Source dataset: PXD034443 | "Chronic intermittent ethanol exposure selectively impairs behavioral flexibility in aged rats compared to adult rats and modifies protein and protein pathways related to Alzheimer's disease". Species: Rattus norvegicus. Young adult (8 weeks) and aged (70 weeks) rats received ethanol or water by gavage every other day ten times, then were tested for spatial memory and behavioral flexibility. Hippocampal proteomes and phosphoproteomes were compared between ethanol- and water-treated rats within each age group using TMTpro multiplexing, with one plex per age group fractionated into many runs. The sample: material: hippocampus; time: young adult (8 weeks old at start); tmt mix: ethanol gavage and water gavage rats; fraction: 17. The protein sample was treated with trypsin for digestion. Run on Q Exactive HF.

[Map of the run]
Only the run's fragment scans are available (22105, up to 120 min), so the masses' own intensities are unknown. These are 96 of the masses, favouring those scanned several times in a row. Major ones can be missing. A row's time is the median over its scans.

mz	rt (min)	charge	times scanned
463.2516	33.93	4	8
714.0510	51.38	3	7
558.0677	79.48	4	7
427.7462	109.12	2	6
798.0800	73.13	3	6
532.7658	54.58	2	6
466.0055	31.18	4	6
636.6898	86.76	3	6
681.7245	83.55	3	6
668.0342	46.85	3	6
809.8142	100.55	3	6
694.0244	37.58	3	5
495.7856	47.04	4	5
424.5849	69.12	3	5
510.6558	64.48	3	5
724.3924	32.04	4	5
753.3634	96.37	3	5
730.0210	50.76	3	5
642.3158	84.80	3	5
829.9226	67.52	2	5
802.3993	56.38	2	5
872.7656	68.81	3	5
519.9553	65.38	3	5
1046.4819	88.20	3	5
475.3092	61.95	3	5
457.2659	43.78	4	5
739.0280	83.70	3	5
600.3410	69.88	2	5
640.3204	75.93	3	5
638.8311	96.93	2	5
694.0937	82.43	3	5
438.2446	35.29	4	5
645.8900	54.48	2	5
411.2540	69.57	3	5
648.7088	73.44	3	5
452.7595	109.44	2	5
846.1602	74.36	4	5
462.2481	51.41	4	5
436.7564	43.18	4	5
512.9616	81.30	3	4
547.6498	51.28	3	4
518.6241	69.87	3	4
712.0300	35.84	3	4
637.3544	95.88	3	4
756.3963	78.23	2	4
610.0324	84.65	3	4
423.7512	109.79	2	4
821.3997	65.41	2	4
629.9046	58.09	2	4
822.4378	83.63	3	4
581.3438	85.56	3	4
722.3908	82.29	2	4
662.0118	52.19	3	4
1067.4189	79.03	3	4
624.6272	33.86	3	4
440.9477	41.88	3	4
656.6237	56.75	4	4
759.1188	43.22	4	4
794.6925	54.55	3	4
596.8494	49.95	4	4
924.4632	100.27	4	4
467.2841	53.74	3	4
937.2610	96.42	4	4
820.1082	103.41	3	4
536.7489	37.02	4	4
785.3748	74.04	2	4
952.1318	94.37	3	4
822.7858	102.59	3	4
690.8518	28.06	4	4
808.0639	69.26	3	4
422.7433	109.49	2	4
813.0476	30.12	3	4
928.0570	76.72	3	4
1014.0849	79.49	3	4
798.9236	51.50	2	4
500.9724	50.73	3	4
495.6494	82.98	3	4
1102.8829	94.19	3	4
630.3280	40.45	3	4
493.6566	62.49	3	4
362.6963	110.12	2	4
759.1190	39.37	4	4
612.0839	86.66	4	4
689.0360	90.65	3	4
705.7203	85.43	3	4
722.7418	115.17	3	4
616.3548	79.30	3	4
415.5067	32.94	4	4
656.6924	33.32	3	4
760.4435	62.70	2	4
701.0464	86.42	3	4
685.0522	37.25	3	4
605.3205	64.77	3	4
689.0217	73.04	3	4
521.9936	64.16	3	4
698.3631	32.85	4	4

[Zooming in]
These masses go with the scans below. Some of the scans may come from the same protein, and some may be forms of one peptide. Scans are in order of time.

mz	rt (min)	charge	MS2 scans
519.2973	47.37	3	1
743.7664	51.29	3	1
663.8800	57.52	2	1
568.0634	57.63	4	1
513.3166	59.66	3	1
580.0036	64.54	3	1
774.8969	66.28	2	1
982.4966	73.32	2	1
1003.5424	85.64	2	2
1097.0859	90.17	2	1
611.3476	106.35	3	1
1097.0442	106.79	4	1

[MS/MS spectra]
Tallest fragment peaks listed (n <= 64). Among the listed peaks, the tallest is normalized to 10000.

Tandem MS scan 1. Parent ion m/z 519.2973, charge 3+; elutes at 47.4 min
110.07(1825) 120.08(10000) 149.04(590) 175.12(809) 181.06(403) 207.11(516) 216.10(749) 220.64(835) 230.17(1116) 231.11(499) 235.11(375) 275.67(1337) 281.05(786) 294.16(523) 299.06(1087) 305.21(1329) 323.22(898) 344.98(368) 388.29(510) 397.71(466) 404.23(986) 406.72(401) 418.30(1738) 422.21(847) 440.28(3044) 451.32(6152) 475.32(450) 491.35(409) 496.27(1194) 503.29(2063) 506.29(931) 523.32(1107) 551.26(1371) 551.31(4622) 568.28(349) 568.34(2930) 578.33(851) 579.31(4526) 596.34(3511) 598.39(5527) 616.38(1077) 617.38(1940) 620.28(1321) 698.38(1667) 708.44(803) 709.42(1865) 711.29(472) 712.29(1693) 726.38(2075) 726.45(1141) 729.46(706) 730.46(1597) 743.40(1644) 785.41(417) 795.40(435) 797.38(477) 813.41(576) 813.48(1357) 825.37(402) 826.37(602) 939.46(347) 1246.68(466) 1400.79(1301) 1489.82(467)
Fragment assignments:
m/z 451.32: y1 +K(+304.21)
m/z 598.39: y2 +F
m/z 726.45: y3 +Q
m/z 813.48: y4 +S
m/z 596.34: b2 +(+304.21)-QY
m/z 743.40: b3 +F
m/z 708.44: y3-H2O
m/z 709.42: y3-NH3
m/z 578.33: b2-H2O
m/z 579.31: b2-NH3
m/z 726.38: b3-NH3
m/z 813.41: b4-NH3
m/z 568.34: a2
m/z 207.11: int(FS-CO)
m/z 216.10: int(SQ)
m/z 235.11: int(FS)
m/z 120.08: immonium F
m/z 305.21: cleaved tag
First choice: (+304.21)-QYFSQFK(+304.21) (0.99)
Source protein: Cytoglobin (Cygb, Q921A4)

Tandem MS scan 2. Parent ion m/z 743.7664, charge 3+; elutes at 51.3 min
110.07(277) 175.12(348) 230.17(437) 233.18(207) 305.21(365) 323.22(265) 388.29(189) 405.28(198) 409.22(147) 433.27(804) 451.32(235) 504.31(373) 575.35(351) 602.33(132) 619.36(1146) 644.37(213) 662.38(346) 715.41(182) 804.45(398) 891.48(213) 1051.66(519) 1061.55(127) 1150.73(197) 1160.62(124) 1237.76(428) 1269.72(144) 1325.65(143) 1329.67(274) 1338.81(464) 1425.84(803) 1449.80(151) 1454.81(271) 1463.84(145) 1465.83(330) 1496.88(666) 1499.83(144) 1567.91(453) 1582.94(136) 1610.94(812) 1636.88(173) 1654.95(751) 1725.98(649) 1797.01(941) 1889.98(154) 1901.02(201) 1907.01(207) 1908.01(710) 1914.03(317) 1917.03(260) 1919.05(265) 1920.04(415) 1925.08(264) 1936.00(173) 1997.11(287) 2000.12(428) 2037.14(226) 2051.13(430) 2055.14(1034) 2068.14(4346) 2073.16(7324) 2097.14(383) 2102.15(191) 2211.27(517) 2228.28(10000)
Fragment assignments:
m/z 175.12: y1 +R
m/z 409.22: y3 +FS
m/z 619.36: y5 +PI
m/z 1051.66: y6 +K(+304.21)
m/z 1150.73: y7 +V
m/z 1237.76: y8 +S
m/z 1338.81: y9 +T
m/z 1425.84: y10 +S
m/z 1496.88: y11 +A
m/z 1567.91: y12 +A
m/z 1654.95: y13 +S
m/z 1725.98: y14 +A
m/z 1797.01: y15 +A
m/z 433.27: b1 +(+304.21)-Q
m/z 504.31: b2 +A
m/z 575.35: b3 +A
m/z 662.38: b4 +S
m/z 804.45: b6 +AA
m/z 891.48: b7 +S
m/z 1610.94: b11
m/z 602.33: y5-NH3
m/z 644.37: b4-H2O
m/z 715.41: b5-H2O
m/z 1061.55: b9-H2O
m/z 1160.62: b10-H2O
m/z 405.28: a1
m/z 1582.94: a11
m/z 305.21: cleaved tag
First choice: (+304.21)-QAASAASTSVK(+304.21)PIFSR (0.99)
Source protein: NADH dehydrogenase [ubiquinone] 1 alpha subcomplex subunit 6 (Ndufa6, D4A3V2)

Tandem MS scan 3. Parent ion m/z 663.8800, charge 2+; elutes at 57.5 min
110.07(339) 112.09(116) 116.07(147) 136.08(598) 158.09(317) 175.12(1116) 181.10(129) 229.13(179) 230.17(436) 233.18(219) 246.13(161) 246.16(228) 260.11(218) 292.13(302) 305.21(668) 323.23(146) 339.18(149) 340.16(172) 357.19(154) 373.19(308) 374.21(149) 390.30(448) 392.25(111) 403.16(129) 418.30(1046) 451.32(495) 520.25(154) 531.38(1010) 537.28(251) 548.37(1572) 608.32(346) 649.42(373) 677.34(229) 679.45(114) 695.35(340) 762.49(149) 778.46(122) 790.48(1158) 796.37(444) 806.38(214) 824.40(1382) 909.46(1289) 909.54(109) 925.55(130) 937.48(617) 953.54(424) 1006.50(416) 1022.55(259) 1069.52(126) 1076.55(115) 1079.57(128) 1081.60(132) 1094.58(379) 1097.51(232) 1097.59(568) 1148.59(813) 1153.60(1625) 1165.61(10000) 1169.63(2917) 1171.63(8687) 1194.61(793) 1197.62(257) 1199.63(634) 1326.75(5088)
Fragment assignments:
m/z 175.12: y1 +R
m/z 246.16: y2 +A
m/z 374.21: y3 +Q
m/z 537.28: y4 +Y
m/z 796.37: y6 +MQ
m/z 909.46: y7 +L
m/z 418.30: b1 +(+304.21)-I
m/z 531.38: b2 +L
m/z 790.48: b4 +MQ
m/z 953.54: b5 +Y
m/z 1081.60: b6 +Q
m/z 158.09: y1-NH3
m/z 229.13: y2-NH3
m/z 357.19: y3-NH3
m/z 520.25: y4-NH3
m/z 390.30: a1
m/z 762.49: a4
m/z 925.55: a5
m/z 1326.75: prec
m/z 112.09: immonium R-NH3
m/z 136.08: immonium Y
m/z 305.21: cleaved tag
First choice: (+304.21)-ILMQYQAR (0.99)
Source protein: Ras/Rap GTPase-activating protein SynGAP (Syngap1, Q9QUH6)

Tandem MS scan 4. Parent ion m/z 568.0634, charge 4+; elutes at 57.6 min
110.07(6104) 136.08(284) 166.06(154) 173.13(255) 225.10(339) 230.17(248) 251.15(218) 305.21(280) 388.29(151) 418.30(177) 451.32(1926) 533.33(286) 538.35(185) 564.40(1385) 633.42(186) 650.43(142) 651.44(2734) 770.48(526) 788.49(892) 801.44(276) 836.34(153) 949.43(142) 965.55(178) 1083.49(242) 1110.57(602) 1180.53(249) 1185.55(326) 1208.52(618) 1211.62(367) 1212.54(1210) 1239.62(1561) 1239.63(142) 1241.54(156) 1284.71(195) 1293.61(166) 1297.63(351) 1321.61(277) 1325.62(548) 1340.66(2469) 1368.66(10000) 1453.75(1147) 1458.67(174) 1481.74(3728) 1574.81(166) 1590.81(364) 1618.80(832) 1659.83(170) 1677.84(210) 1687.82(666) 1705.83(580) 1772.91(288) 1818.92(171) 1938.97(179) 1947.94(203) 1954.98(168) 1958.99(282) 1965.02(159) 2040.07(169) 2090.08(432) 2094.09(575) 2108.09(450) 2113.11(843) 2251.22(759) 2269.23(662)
Fragment assignments:
m/z 451.32: y1 +K(+304.21)
m/z 564.40: y2 +L
m/z 651.44: y3 +S
m/z 788.49: y4 +H
m/z 418.30: b1 +(+304.21)-L
m/z 533.33: b2 +D
m/z 1110.57: b6
m/z 1239.62: b7 +E
m/z 1368.66: b8 +E
m/z 1481.74: b9 +I
m/z 1618.80: b10 +H
m/z 1705.83: b11 +S
m/z 1818.92: b12 +L
m/z 633.42: y3-H2O
m/z 770.48: y4-H2O
m/z 801.44: b4-NH3
m/z 1687.82: b11-H2O
m/z 1211.62: a7
m/z 1340.66: a8
m/z 1453.75: a9
m/z 1590.81: a10
m/z 1677.84: a11
m/z 2269.23: prec
m/z 225.10: int(HS)
m/z 251.15: int(IH)
m/z 110.07: immonium H
m/z 136.08: immonium Y
m/z 305.21: cleaved tag
First choice: (+304.21)-LDREYEEEIHSLK(+304.21) (0.99)
Source protein: a variant or close relative of Ras/Rap GTPase-activating protein SynGAP (Syngap1, Q9QUH6)

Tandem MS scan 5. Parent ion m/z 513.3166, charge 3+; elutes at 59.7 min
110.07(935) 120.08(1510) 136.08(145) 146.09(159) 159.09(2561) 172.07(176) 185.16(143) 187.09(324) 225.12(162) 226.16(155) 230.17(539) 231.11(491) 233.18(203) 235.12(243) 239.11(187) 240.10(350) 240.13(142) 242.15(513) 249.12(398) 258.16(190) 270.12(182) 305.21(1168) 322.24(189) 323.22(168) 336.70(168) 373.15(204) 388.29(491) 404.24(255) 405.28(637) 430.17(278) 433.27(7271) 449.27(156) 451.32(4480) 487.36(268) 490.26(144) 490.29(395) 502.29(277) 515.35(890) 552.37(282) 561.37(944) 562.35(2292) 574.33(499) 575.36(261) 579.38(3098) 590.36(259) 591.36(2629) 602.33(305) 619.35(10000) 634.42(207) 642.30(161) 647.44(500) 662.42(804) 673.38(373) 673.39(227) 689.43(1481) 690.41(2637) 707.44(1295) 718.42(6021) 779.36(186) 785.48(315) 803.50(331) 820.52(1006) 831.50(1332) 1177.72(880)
Fragment assignments:
m/z 451.32: y1 +K(+304.21)
m/z 226.16: y1²⁺
m/z 579.38: y2 +Q
m/z 707.44: y3 +Q
m/z 820.52: y4 +L
m/z 433.27: b1 +(+304.21)-Q
m/z 619.35: b2 +W
m/z 718.42: b3 +V
m/z 831.50: b4 +L
m/z 561.37: y2-H2O
m/z 562.35: y2-NH3
m/z 689.43: y3-H2O
m/z 803.50: y4-NH3
m/z 602.33: b2-NH3
m/z 405.28: a1
m/z 591.36: a2
m/z 242.15: int(LQ)
m/z 159.09: immonium W
m/z 305.21: cleaved tag
First choice: (+304.21)-QWVLQQK(+304.21) (0.99)
Source protein: Outer kinetochore KNL1 complex subunit ZWINT (Zwint, Q8VIL3)

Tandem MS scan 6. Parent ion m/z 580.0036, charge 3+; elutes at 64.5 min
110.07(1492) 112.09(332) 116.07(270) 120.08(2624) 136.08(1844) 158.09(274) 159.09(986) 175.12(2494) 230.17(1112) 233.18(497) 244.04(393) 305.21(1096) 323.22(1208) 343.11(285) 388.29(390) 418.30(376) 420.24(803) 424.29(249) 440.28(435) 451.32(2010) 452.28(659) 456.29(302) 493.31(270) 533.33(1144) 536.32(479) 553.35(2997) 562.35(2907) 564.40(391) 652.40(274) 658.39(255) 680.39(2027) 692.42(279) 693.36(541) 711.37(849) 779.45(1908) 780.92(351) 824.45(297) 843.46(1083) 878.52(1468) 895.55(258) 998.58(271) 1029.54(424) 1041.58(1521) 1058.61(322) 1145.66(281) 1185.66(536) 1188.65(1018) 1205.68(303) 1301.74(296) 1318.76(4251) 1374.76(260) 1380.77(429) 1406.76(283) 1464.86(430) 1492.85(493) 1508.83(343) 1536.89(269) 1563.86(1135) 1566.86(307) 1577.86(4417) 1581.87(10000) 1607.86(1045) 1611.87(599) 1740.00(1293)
Fragment assignments:
m/z 175.12: y1 +R
m/z 456.29: y4 +PLA
m/z 553.35: y5 +P
m/z 895.55: y8 +VSR
m/z 1058.61: y9 +Y
m/z 1205.68: y10 +F
m/z 1318.76: y11 +L
m/z 420.24: b1 +(+304.21)-D
m/z 533.33: b2 +L
m/z 680.39: b3 +F
m/z 843.46: b4 +Y
m/z 1185.66: b7 +VSR
m/z 1492.85: b10 +PPL
m/z 158.09: y1-NH3
m/z 536.32: y5-NH3
m/z 692.42: y6-NH3
m/z 779.45: y7-NH3
m/z 878.52: y8-NH3
m/z 1041.58: y9-NH3
m/z 1188.65: y10-NH3
m/z 1301.74: y11-NH3
m/z 652.40: a3
m/z 1464.86: a10
m/z 112.09: immonium R-NH3
m/z 120.08: immonium F
m/z 136.08: immonium Y
m/z 305.21: cleaved tag
First choice: (+304.21)-DLFYVSRPPLAR (0.99)
Source protein: Ras/Rap GTPase-activating protein SynGAP (Syngap1, Q9QUH6)

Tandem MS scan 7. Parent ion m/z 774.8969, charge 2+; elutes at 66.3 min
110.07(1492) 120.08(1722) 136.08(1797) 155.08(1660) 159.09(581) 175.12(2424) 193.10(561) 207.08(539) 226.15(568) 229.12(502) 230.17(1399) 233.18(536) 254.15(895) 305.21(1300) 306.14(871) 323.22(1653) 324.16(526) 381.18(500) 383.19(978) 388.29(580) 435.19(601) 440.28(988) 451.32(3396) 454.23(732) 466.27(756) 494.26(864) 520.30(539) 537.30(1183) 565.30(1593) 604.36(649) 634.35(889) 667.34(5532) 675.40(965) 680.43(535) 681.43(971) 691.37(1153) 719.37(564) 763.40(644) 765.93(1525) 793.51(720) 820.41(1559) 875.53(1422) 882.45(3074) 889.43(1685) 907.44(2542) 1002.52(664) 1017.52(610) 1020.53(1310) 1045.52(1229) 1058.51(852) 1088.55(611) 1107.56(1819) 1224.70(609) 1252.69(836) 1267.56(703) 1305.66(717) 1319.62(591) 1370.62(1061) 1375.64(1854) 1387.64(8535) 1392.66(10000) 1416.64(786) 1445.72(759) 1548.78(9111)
Fragment assignments:
m/z 175.12: y1 +R
m/z 667.34: y5
m/z 1058.51: y8 +LYD
m/z 604.36: b3 +(+304.21)-GEL
m/z 882.45: b5 +YD
m/z 1045.52: b6 +Y
m/z 1017.52: a6
m/z 1548.78: prec
m/z 136.08: immonium Y
m/z 305.21: cleaved tag
First choice: (+304.21)-GELYDYISER (0.99)
Source protein: non-specific serine/threonine protein kinase (Nuak1, D3ZQN8)

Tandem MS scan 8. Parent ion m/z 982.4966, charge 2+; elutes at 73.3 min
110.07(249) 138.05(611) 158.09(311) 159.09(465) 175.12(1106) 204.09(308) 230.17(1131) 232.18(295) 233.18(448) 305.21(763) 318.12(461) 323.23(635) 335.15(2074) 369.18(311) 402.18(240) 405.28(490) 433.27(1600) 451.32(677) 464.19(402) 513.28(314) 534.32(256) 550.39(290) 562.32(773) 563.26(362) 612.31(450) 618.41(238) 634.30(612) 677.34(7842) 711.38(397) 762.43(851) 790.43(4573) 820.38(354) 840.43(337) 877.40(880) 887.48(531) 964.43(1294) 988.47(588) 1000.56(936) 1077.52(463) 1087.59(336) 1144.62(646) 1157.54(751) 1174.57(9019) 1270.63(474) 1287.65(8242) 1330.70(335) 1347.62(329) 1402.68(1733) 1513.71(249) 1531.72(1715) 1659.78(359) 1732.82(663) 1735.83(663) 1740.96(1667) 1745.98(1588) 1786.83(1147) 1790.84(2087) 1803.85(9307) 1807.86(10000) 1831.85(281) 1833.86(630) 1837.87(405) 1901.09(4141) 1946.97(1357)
Fragment assignments:
m/z 175.12: y1 +R
m/z 335.15: y2 +C(+57.02)
m/z 464.19: y3 +E
m/z 563.26: y4 +V
m/z 634.30: y5 +A
m/z 820.38: y6 +W
m/z 877.40: y7 +G
m/z 964.43: y8 +S
m/z 1077.52: y9 +I
m/z 1174.57: y10 +P
m/z 1287.65: y11 +I
m/z 1402.68: y12 +D
m/z 1531.72: y13 +E
m/z 433.27: b1 +(+304.21)-Q
m/z 562.32: b2 +E
m/z 677.34: b3 +D
m/z 790.43: b4 +I
m/z 887.48: b5 +P
m/z 1000.56: b6 +I
m/z 1087.59: b7 +S
m/z 1144.62: b8 +G
m/z 1330.70: b9 +W
m/z 158.09: y1-NH3
m/z 318.12: y2-NH3
m/z 1157.54: y10-NH3
m/z 1270.63: y11-NH3
m/z 1513.71: y13-H2O
m/z 405.28: a1
m/z 534.32: a2
m/z 762.43: a4
m/z 402.18: int(SGWA)
m/z 612.31: int(PISGWA)
m/z 159.09: immonium W
m/z 305.21: cleaved tag
First choice: (+304.21)-QEDIPISGWAVEC(+57.02)R (0.99)
Source protein: Propionyl-CoA carboxylase alpha chain, mitochondrial (Pcca, P14882)

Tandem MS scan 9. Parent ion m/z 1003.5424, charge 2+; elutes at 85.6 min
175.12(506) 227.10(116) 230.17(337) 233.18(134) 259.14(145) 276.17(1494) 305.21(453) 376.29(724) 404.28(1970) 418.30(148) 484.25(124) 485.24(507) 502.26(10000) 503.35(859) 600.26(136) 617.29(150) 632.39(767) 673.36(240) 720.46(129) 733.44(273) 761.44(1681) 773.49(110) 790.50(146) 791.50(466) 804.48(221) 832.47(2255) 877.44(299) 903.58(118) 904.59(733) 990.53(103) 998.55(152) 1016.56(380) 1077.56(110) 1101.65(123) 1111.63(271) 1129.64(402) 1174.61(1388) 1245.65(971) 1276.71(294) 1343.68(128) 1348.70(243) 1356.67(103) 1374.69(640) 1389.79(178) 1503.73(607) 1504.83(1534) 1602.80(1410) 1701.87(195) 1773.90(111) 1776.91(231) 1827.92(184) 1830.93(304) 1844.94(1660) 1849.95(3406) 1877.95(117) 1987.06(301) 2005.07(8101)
Fragment assignments:
m/z 175.12: y1 +R
m/z 276.17: y2 +T
m/z 502.26: y4 +PE
m/z 617.29: y5 +D
m/z 877.44: y7 +FL
m/z 990.53: y8 +I
m/z 1077.56: y9 +S
m/z 1174.61: y10 +P
m/z 1245.65: y11 +A
m/z 1374.69: y12 +E
m/z 1503.73: y13 +E
m/z 1602.80: y14 +V
m/z 404.28: b1 +(+304.21)-V
m/z 503.35: b2 +V
m/z 632.39: b3 +E
m/z 761.44: b4 +E
m/z 832.47: b5 +A
m/z 1016.56: b7 +PS
m/z 1129.64: b8 +I
m/z 1276.71: b9 +F
m/z 1389.79: b10 +L
m/z 1504.83: b11 +D
m/z 259.14: y2-NH3
m/z 484.25: y4-H2O
m/z 485.24: y4-NH3
m/z 600.26: y5-NH3
m/z 1356.67: y12-H2O
m/z 998.55: b7-H2O
m/z 1111.63: b8-H2O
m/z 376.29: a1
m/z 733.44: a4
m/z 804.48: a5
m/z 1101.65: a8
m/z 227.10: int(PE)
m/z 673.36: int(PSIFLD)
m/z 305.21: cleaved tag
First choice: (+304.21)-VVEEAPSIFLDPETR (0.99)
Source protein: Propionyl-CoA carboxylase alpha chain, mitochondrial (Pcca, P14882)

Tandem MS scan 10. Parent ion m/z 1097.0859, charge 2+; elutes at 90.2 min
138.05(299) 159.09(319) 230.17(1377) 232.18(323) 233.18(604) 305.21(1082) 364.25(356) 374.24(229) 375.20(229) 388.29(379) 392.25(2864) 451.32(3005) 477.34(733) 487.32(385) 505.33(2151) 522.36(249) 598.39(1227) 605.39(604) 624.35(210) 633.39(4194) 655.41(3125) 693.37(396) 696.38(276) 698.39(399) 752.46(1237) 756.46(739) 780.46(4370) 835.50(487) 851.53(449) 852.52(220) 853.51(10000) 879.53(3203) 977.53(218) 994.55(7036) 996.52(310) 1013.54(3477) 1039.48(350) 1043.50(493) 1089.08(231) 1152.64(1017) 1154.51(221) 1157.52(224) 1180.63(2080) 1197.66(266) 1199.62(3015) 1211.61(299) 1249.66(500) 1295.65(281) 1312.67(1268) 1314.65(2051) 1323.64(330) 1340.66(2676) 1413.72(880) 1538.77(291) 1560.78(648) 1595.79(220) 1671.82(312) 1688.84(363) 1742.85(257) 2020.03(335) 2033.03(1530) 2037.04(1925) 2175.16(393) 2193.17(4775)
Fragment assignments:
m/z 451.32: y1 +K(+304.21)
m/z 598.39: y2 +F
m/z 655.41: y3 +G
m/z 756.46: y4 +T
m/z 853.51: y5 +P
m/z 1013.54: y6 +C(+57.02)
m/z 1199.62: y7 +W
m/z 1314.65: y8 +D
m/z 1413.72: y9 +V
m/z 1560.78: y10 +F
m/z 1688.84: y11 +Q
m/z 392.25: b1 +(+304.21)-S
m/z 505.33: b2 +I
m/z 633.39: b3 +Q
m/z 780.46: b4 +F
m/z 879.53: b5 +V
m/z 994.55: b6 +D
m/z 1180.63: b7 +W
m/z 1340.66: b8 +C(+57.02)
m/z 1538.77: b10 +PT
m/z 1595.79: b11 +G
m/z 1742.85: b12 +F
m/z 835.50: y5-H2O
m/z 996.52: y6-NH3
m/z 1671.82: y11-NH3
m/z 487.32: b2-H2O
m/z 977.53: b6-NH3
m/z 1323.64: b8-NH3
m/z 364.25: a1
m/z 477.34: a2
m/z 605.39: a3
m/z 752.46: a4
m/z 851.53: a5
m/z 1152.64: a7
m/z 1312.67: a8
m/z 2193.17: prec
m/z 375.20: int(QFV)
m/z 159.09: immonium W
m/z 305.21: cleaved tag
First choice: (+304.21)-SIQFVDWC(+57.02)PTGFK(+304.21) (0.99)
Source protein: Tubulin alpha-1B chain (Tuba1b, Q6P9V9) (or a close relative)

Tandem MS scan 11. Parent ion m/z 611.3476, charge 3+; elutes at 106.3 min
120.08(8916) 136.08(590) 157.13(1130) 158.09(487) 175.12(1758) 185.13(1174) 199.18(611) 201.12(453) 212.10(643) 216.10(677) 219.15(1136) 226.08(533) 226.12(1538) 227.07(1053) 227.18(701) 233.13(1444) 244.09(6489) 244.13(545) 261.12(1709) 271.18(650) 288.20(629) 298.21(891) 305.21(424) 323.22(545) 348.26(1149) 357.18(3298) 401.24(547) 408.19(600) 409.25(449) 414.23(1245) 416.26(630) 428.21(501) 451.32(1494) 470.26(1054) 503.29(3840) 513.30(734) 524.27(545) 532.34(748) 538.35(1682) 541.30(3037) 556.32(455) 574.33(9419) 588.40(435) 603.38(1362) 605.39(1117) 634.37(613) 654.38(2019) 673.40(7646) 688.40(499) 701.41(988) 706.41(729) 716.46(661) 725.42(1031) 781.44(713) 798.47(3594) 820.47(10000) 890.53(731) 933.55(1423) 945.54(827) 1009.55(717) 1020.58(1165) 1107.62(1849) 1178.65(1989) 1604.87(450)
Fragment assignments:
m/z 175.12: y1 +R
m/z 288.20: y2 +L
m/z 416.26: y3 +Q
m/z 503.29: y4 +S
m/z 574.33: y5 +A
m/z 673.40: y6 +V
m/z 820.47: y7 +F
m/z 933.55: y8 +L
m/z 1020.58: y9 +S
m/z 1107.62: y10 +S
m/z 1178.65: y11 +A
m/z 244.09: b2 +DQ
m/z 357.18: b3 +L
m/z 470.26: b4 +L
m/z 541.30: b5 +A
m/z 654.38: b6 +I
m/z 725.42: b7 +A
m/z 158.09: y1-NH3
m/z 271.18: y2-NH3
m/z 556.32: y5-H2O
m/z 226.08: b2-H2O
m/z 227.07: b2-NH3
m/z 524.27: b5-NH3
m/z 216.10: a2
m/z 513.30: a5
m/z 157.13: int(LA-CO)
m/z 185.13: int(LA)
m/z 199.18: int(LL-CO)
m/z 201.12: int(SL)
m/z 227.18: int(LL)
m/z 298.21: int(LLA)
m/z 120.08: immonium F
First choice: DQLLAIASSLFVASQLR (0.99)
Source protein: Propionyl-CoA carboxylase alpha chain, mitochondrial (Pcca, P14882)

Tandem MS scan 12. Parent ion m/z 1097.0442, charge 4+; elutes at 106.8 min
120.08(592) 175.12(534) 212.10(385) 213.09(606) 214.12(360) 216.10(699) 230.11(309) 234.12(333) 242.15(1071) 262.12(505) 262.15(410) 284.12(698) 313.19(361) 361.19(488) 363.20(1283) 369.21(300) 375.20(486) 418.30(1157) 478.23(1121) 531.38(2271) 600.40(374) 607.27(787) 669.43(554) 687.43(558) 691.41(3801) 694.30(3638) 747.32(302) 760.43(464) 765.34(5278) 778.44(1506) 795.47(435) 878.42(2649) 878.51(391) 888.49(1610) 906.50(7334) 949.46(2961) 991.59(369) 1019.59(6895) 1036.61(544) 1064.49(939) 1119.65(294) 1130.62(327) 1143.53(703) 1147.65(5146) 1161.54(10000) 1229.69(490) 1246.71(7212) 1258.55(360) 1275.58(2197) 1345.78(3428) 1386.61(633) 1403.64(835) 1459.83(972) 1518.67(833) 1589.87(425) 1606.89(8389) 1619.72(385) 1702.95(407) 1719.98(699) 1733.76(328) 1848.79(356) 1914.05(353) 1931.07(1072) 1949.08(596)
Fragment assignments:
m/z 175.12: y1 +R
m/z 262.15: y2 +S
m/z 363.20: y3 +T
m/z 478.23: y4 +D
m/z 607.27: y5 +E
m/z 694.30: y6 +S
m/z 765.34: y7 +A
m/z 878.42: y8 +L
m/z 949.46: y9 +A
m/z 1064.49: y10 +D
m/z 1161.54: y11 +P
m/z 1275.58: y12 +N
m/z 1403.64: y13 +Q
m/z 1518.67: y14 +D
m/z 1619.72: y15 +T
m/z 1733.76: y16 +N
m/z 1848.79: y17 +D
m/z 418.30: b1 +(+304.21)-L
m/z 531.38: b2 +L
m/z 691.41: b3 +C(+57.02)
m/z 778.44: b4 +S
m/z 906.50: b5 +Q
m/z 1019.59: b6 +L
m/z 1147.65: b7 +Q
m/z 1246.71: b8 +V
m/z 1345.78: b9 +V
m/z 1459.83: b10 +N
m/z 1606.89: b11 +F
m/z 1719.98: b12 +L
m/z 1949.08: b14 +QT
m/z 747.32: y7-H2O
m/z 1143.53: y11-H2O
m/z 1258.55: y12-NH3
m/z 1386.61: y13-NH3
m/z 760.43: b4-H2O
m/z 888.49: b5-H2O
m/z 1130.62: b7-NH3
m/z 1229.69: b8-NH3
m/z 1589.87: b11-NH3
m/z 1702.95: b12-NH3
m/z 1931.07: b14-H2O
m/z 878.51: a5
m/z 991.59: a6
m/z 1119.65: a7
m/z 212.10: int(NP)
m/z 213.09: int(PD)
m/z 214.12: int(VN)
m/z 216.10: int(SQ)
m/z 230.11: int(QT)
m/z 234.12: int(NF-CO)
m/z 242.15: int(QL)
m/z 262.12: int(NF)
m/z 284.12: int(PDA)
m/z 313.19: int(VVN)
m/z 361.19: int(VNF)
m/z 375.20: int(NFL)
m/z 120.08: immonium F
First choice: (+304.21)-LLC(+57.02)SQLQVVNFLQTFLAQEDNTDQNPDALASEDTSR (0.99)
Source protein: Outer kinetochore KNL1 complex subunit ZWINT (Zwint, Q8VIL3)

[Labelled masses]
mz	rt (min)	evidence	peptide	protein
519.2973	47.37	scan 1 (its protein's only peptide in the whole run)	(+304.21)-QYFSQFK(+304.21)	Cygb (rests on one peptide)
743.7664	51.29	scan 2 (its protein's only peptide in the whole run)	(+304.21)-QAASAASTSVK(+304.21)PIFSR	Ndufa6 (rests on one peptide)
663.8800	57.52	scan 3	(+304.21)-ILMQYQAR	Syngap1
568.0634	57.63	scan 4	(+304.21)-LDREYEEEIHSLK(+304.21)	a variant or close relative of Syngap1
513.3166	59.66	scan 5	(+304.21)-QWVLQQK(+304.21)	Zwint
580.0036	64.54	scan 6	(+304.21)-DLFYVSRPPLAR	Syngap1
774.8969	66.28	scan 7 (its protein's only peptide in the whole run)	(+304.21)-GELYDYISER	Nuak1 (rests on one peptide)
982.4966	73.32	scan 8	(+304.21)-QEDIPISGWAVEC(+57.02)R	Pcca
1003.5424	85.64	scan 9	(+304.21)-VVEEAPSIFLDPETR	Pcca
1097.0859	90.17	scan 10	(+304.21)-SIQFVDWC(+57.02)PTGFK(+304.21)	Tuba1b (or a close relative)
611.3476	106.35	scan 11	DQLLAIASSLFVASQLR	Pcca
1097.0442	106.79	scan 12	(+304.21)-LLC(+57.02)SQLQVVNFLQTFLAQEDNTDQNPDALASEDTSR	Zwint

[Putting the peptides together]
- Scans 3, 4 and 6: 3 peptides of Ras/Rap GTPase-activating protein SynGAP (Syngap1, Q9QUH6) or of its close relatives.
- Scans 5 and 12: 2 peptides of Outer kinetochore KNL1 complex subunit ZWINT (Zwint, Q8VIL3). These scans cover residues 73-108 and 177-183 of its 266 residues.
- Scans 8, 9 and 11: 3 peptides of Propionyl-CoA carboxylase alpha chain, mitochondrial (Pcca, P14882). These scans cover residues 308-322, 395-408 and 532-548 of its 737 residues.